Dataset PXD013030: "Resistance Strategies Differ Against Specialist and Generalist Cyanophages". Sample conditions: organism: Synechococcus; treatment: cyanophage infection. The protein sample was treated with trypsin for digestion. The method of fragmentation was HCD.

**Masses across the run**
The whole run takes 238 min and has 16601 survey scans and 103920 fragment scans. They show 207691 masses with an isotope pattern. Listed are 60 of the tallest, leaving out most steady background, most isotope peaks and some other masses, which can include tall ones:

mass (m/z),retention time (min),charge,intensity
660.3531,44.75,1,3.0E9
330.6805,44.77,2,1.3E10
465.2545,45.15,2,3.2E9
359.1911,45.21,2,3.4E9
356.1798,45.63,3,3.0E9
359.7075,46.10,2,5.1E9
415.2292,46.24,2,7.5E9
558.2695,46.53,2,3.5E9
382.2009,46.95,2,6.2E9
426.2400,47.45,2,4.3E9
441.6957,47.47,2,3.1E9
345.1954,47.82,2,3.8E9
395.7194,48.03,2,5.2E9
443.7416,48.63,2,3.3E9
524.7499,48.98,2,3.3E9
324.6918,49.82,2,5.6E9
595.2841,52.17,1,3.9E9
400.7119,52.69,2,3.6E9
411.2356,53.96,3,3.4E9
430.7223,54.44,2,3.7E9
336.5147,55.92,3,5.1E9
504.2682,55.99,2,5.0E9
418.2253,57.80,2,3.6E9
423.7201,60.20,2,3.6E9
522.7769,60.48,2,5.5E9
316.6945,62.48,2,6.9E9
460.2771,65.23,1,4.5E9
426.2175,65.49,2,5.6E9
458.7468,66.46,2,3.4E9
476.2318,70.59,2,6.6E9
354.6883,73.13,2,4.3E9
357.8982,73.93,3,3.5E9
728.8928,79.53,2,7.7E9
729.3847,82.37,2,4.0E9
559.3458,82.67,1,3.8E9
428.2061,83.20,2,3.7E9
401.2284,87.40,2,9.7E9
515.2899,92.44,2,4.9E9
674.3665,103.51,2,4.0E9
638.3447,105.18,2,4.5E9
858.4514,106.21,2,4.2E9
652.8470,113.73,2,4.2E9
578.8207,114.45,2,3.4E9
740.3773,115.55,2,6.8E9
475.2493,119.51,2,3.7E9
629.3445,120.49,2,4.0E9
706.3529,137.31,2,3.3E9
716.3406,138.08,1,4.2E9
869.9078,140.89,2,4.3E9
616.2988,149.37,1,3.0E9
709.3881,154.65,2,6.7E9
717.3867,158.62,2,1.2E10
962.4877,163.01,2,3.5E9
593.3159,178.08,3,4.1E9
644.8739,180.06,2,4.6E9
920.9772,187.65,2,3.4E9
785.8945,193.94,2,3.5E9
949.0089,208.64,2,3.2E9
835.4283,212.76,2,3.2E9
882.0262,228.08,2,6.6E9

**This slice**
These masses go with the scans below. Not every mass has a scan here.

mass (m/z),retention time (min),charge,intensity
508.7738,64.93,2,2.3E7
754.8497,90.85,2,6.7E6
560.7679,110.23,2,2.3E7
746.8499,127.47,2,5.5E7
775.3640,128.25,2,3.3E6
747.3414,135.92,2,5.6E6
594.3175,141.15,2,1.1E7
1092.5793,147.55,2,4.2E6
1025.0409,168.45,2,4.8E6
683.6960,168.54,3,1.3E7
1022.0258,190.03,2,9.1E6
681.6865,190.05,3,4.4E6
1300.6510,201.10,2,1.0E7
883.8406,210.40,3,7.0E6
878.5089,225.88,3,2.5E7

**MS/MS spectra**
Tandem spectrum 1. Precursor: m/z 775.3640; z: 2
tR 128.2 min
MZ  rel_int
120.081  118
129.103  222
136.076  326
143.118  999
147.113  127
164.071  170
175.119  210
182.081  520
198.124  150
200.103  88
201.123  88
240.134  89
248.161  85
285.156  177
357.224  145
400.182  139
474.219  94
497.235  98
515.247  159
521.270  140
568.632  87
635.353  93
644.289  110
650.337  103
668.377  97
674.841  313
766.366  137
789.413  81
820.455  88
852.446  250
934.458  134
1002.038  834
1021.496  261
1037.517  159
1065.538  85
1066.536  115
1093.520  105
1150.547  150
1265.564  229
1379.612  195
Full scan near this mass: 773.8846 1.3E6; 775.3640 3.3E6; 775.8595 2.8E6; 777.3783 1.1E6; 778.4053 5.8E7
Labelled peaks:
mz,ion
147.11,y1
248.16,y2
521.27,y4
934.46,y8
1021.50,y9
1150.55,y10
1265.56,y11
1379.61,y12
285.16,b2
400.18,b3
129.10,y1-H2O
143.12,a1
766.37,parent-H2O++
Interpretation: (cam)-LNDESGNLESWTK
Certainty: likely, 80%
Not ruled out: nothing close

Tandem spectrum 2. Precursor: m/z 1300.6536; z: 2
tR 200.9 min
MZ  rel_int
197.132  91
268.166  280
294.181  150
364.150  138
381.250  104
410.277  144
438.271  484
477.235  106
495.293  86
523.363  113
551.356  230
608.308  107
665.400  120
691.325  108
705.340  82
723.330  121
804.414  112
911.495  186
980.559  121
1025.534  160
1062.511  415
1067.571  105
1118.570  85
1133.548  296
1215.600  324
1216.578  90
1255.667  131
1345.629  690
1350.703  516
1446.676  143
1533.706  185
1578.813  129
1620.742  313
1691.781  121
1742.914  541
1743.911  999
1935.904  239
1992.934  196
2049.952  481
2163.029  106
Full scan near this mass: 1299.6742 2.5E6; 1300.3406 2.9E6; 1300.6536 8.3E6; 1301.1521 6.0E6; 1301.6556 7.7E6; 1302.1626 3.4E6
Labelled peaks:
mz,ion
294.18,y2
608.31,y5
723.33,y6
1062.51,y9
1133.55,y10
1345.63,y12
1446.68,y13
1533.71,y14
1620.74,y15
1691.78,y16
1935.90,y18
1992.93,y19
2049.95,y20
2163.03,y21
1215.60,y24++
268.17,b3
438.27,b5
551.36,b6
665.40,b8
980.56,b11
1255.67,b14
410.28,a5
523.36,a6
381.25,int. LPVA
495.29,int. PVAIGG
Interpretation: GLPVAIGGPFASSTPDAPELDQADFK
Certainty: near certain, 99%
Not ruled out: nothing close

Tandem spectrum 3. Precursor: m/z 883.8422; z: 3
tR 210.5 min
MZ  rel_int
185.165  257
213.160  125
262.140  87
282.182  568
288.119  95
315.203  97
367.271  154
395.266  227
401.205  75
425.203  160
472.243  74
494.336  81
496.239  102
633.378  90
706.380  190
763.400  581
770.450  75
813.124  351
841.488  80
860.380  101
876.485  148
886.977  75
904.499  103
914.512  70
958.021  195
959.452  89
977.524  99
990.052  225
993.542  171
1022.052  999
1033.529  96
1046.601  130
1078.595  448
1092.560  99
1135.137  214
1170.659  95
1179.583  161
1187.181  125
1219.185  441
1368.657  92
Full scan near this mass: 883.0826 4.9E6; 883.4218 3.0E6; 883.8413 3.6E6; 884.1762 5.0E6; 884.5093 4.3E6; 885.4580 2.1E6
Labelled peaks:
mz,ion
633.38,y5
904.50,y8
1033.53,y9
914.51,y16++
958.02,y17++
993.54,y18++
1022.05,y19++
1078.60,y20++
1135.14,y21++
1170.66,y22++
1219.19,y23++
813.12,y23+++
213.16,b2
494.34,b5
990.05,y19-CH4SO++
1046.60,y20-CH4SO++
1187.18,y23-CH4SO++
185.17,a2
282.18,int. PAL
395.27,int. PALI
Interpretation: IVPALIGASSLRPEVIEGVDLM(ox)VVR
Certainty: very likely, 90%
Not ruled out: nothing close

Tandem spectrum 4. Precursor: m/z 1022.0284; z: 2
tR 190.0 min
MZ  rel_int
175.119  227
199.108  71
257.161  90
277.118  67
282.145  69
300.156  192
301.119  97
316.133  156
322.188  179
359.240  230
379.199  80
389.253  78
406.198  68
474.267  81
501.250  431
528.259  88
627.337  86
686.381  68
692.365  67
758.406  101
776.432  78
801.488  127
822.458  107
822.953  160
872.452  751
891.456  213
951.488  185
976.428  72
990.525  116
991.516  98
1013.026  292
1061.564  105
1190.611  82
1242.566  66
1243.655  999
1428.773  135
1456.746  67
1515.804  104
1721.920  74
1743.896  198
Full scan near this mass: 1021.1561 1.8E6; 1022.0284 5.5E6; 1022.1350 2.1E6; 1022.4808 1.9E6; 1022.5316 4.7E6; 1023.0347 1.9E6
Labelled peaks:
mz,ion
175.12,y1
359.24,y3
474.27,y4
801.49,y7
1243.66,y11
686.38,y12++
1428.77,y13
1515.80,y14
758.41,y14++
1743.90,y16
872.45,y16++
951.49,y18++
199.11,b2
300.16,b3
1242.57,b12
282.15,b3-H2O
379.20,b4-H2O
1013.03,parent-H2O++
316.13,int. PMS
501.25,int. PMSGK
Interpretation: (ac)-VGTPMSGKPTEDTLIDALR
Certainty: near certain, 99%
Not ruled out: nothing close

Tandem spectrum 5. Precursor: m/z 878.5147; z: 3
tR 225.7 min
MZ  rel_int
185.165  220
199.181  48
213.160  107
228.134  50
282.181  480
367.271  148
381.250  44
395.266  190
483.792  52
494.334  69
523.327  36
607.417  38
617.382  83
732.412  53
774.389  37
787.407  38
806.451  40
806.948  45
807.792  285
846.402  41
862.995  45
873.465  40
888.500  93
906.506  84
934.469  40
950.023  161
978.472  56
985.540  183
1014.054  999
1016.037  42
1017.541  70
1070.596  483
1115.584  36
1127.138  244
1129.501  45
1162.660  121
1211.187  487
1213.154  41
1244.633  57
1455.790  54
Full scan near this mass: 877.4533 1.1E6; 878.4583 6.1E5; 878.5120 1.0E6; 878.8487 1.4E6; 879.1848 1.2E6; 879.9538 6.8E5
Compared with scan 3, the neutral mass is about 15.98 Da lighter. The peaks in common include scan 3's b2 and b5. Moved by the same mass, divided by the ion's charge: scan 3's y5 to 617.38, y8 to 888.50, y9 to 1017.54, y16++ to 906.51, y17++ to 950.02.
Labelled peaks:
mz,ion
617.38,y5
732.41,y6
888.50,y8
1017.54,y9
1455.79,y13
806.45,y14++
863.00,y15++
906.51,y16++
950.02,y17++
985.54,y18++
1014.05,y19++
1070.60,y20++
1127.14,y21++
1162.66,y22++
1211.19,y23++
807.79,y23+++
213.16,b2
381.25,b4
494.33,b5
607.42,b6
185.17,a2
282.18,int. PAL
395.27,int. PALI
523.33,int. PALIGA
806.95,y14++ M+1
Interpretation: IVPALIGASSLRPEVIEGVDLMVVR
Certainty: very likely, 90%
Not ruled out: nothing close

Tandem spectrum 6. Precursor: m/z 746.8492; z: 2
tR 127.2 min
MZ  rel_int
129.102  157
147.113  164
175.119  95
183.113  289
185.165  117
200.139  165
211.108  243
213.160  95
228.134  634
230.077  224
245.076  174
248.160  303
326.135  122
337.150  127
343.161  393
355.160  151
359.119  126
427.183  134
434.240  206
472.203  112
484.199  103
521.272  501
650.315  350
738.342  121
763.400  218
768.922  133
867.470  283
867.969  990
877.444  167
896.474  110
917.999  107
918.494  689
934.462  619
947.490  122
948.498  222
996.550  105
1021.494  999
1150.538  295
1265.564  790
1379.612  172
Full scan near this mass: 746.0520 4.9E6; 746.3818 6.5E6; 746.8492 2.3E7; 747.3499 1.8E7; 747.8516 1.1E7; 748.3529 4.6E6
Labelled peaks:
mz,ion
147.11,y1
248.16,y2
434.24,y3
521.27,y4
650.32,y5
763.40,y6
877.44,y7
934.46,y8
1021.49,y9
1150.54,y10
1265.56,y11
1379.61,y12
228.13,b2
343.16,b3
472.20,b4
129.10,y1-H2O
211.11,b2-NH3
326.14,b3-NH3
200.14,a2
738.34,parent-NH3++
230.08,int. ND
245.08,int. DE
359.12,int. NDE
Interpretation: LNDESGNLESWTK
Certainty: near certain, 99%
Not ruled out: nothing close

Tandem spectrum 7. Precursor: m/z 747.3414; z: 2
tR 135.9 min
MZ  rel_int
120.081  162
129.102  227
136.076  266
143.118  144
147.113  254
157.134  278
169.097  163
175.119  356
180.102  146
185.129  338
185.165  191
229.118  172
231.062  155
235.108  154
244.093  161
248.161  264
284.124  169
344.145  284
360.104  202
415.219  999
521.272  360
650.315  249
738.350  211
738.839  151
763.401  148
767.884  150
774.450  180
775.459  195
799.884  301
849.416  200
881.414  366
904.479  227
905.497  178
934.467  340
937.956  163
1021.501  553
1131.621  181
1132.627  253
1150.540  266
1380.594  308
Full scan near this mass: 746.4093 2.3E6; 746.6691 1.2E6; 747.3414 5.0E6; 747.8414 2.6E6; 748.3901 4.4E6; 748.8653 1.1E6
Against scan 6, the neutral mass is about 0.98 Da heavier. Recurring here: that scan's y1, y2, y4, y5, y6, y8, y9 and y10. Moved by the same mass: scan 6's b2 to 229.12, b3 to 344.15, y12 to 1380.59.
Labelled peaks:
mz,ion
147.11,y1
248.16,y2
521.27,y4
650.32,y5
763.40,y6
934.47,y8
1021.50,y9
1150.54,y10
1380.59,y12
229.12,b2
344.15,b3
129.10,y1-H2O
360.10,int. N(deam)DE
Interpretation: LN(deam)DESGNLESWTK
Certainty: near certain, 99%
Not ruled out: nothing close

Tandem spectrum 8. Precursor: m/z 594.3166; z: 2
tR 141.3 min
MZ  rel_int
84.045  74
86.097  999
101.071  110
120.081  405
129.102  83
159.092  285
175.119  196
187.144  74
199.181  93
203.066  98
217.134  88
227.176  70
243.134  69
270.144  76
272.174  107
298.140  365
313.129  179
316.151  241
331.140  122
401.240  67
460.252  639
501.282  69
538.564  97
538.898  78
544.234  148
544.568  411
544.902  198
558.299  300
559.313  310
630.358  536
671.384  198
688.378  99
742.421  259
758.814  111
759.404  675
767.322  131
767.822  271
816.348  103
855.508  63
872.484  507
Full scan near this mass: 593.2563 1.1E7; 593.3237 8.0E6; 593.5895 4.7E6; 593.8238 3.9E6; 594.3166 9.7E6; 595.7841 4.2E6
Labelled peaks:
mz,ion
175.12,y1
460.25,y4
630.36,y6
759.40,y7
872.48,y8
203.07,b2
316.15,b3
298.14,b3-H2O
199.18,int. IL-CO
227.18,int. IL
243.13,int. LE
84.05,imm. E-H2O
86.10,imm. L/I
Interpretation: N(deam)SILEAVPTSR
Certainty: near certain, 98%
Not ruled out: nothing close

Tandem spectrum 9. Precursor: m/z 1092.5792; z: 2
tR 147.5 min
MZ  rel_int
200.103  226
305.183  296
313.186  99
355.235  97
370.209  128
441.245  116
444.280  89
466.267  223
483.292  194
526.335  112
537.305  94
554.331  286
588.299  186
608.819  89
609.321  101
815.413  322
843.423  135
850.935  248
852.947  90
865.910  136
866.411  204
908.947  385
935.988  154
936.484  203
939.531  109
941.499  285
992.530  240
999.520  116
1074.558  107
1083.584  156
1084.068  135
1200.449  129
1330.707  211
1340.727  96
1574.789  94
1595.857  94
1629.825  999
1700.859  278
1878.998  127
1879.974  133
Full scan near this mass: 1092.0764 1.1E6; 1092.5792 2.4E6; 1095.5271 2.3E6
Labelled peaks:
mz,ion
305.18,y3
588.30,y6
843.42,y9
999.52,y10
1330.71,y13
1629.83,y16
815.41,y16++
1700.86,y17
850.94,y17++
935.99,y19++
992.53,y20++
200.10,b2
313.19,b3
370.21,b4
483.29,b5
554.33,b6
1340.73,b13
1595.86,b16
466.27,b5-NH3
537.31,b6-NH3
526.34,a6
355.24,int. LGLA
936.48,y19++ M+1
Interpretation: AQLGLAPSDAFIRPSAPADTGK selected as M+1
Certainty: very likely, 90%
Not ruled out: nothing close

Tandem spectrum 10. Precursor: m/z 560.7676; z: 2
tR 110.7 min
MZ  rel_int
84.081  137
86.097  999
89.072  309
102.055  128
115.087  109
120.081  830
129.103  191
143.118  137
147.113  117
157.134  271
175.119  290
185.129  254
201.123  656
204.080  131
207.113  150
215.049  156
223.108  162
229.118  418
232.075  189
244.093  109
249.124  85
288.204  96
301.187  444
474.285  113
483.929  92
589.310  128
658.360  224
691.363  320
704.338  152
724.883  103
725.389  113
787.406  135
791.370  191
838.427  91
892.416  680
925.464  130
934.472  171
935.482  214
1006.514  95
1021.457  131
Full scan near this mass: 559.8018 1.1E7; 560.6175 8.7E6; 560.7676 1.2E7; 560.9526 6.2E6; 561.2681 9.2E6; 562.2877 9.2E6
Labelled peaks:
mz,ion
175.12,y1
288.20,y2
474.29,y3
589.31,y4
704.34,y5
791.37,y6
892.42,y7
1021.46,y8
229.12,b2
201.12,a2
86.10,imm. L/I
102.06,imm. E
Interpretation: VETSDDWIR
Certainty: near certain, 99%
Not ruled out: nothing close

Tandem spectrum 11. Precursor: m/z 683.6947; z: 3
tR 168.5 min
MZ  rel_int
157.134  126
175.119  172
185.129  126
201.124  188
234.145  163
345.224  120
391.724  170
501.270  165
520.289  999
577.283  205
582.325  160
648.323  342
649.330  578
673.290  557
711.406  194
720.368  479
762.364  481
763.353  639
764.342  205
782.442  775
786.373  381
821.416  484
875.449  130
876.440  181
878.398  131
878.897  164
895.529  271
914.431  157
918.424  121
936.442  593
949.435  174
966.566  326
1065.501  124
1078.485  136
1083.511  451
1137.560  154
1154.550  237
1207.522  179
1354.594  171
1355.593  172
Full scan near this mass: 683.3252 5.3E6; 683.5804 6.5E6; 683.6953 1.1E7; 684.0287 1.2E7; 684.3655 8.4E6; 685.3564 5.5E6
Labelled peaks:
mz,ion
175.12,y1
520.29,y4
649.33,y5
720.37,y6
821.42,y7
936.44,y8
1083.51,y9
1154.55,y10
201.12,b2
711.41,b7
782.44,b8
391.72,b8++
895.53,b9
966.57,b10
918.42,y8-H2O
1065.50,y9-H2O
157.13,int. AI-CO
185.13,int. AI
Interpretation: SLKPEGVAIAFDTAEPTFR
Certainty: near certain, 99%
Not ruled out: nothing close
Likely also present: TREGNDLYEEFKESGVINADDLSK, 4+, precursor 683.08. Ions: y2 234.15, y5 577.28, y6 648.32, b6 673.29, y7 762.36, b7 786.37, y8 875.45, b8 949.44, b9 1078.49, b10 1207.52, b11 1354.59

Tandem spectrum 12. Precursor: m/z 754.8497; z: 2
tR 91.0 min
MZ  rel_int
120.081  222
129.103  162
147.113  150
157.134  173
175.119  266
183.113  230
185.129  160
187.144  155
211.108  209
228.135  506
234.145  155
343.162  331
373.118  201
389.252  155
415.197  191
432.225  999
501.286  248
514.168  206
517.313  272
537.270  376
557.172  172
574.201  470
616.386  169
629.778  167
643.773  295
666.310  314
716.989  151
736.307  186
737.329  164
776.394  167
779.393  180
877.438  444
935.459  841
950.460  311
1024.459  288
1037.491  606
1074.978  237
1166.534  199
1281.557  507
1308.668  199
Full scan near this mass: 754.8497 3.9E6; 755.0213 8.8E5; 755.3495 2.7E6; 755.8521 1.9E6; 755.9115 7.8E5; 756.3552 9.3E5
Against scan 6, this peptide measures about 16.00 Da heavier. Shared peaks include scan 6's b2, b3 and y1. Shifted by that mass: that scan's y4 to 537.27, y5 to 666.31, y6 to 779.39, y8 to 950.46, y9 to 1037.49.
Labelled peaks:
mz,ion
147.11,y1
537.27,y4
666.31,y5
779.39,y6
950.46,y8
1037.49,y9
1166.53,y10
1281.56,y11
228.14,b2
343.16,b3
129.10,y1-H2O
432.23,y3-H2O
211.11,b2-NH3
Interpretation: LNDESGNLESW(ox)TK
Certainty: likely, 70%
Not ruled out: nothing close

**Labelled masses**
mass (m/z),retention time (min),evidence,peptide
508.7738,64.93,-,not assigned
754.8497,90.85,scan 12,LNDESGNLESW(ox)TK (uncertain)
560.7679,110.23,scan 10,VETSDDWIR
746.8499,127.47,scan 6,LNDESGNLESWTK
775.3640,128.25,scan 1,(cam)-LNDESGNLESWTK (uncertain)
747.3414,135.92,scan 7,LN(deam)DESGNLESWTK
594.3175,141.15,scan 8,N(deam)SILEAVPTSR
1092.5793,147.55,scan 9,AQLGLAPSDAFIRPSAPADTGK selected as M+1
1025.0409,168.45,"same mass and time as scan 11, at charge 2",SLKPEGVAIAFDTAEPTFR
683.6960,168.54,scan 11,SLKPEGVAIAFDTAEPTFR
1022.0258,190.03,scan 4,(ac)-VGTPMSGKPTEDTLIDALR
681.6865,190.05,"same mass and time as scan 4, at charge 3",(ac)-VGTPMSGKPTEDTLIDALR
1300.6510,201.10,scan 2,GLPVAIGGPFASSTPDAPELDQADFK
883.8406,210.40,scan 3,IVPALIGASSLRPEVIEGVDLM(ox)VVR
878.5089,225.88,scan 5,IVPALIGASSLRPEVIEGVDLMVVR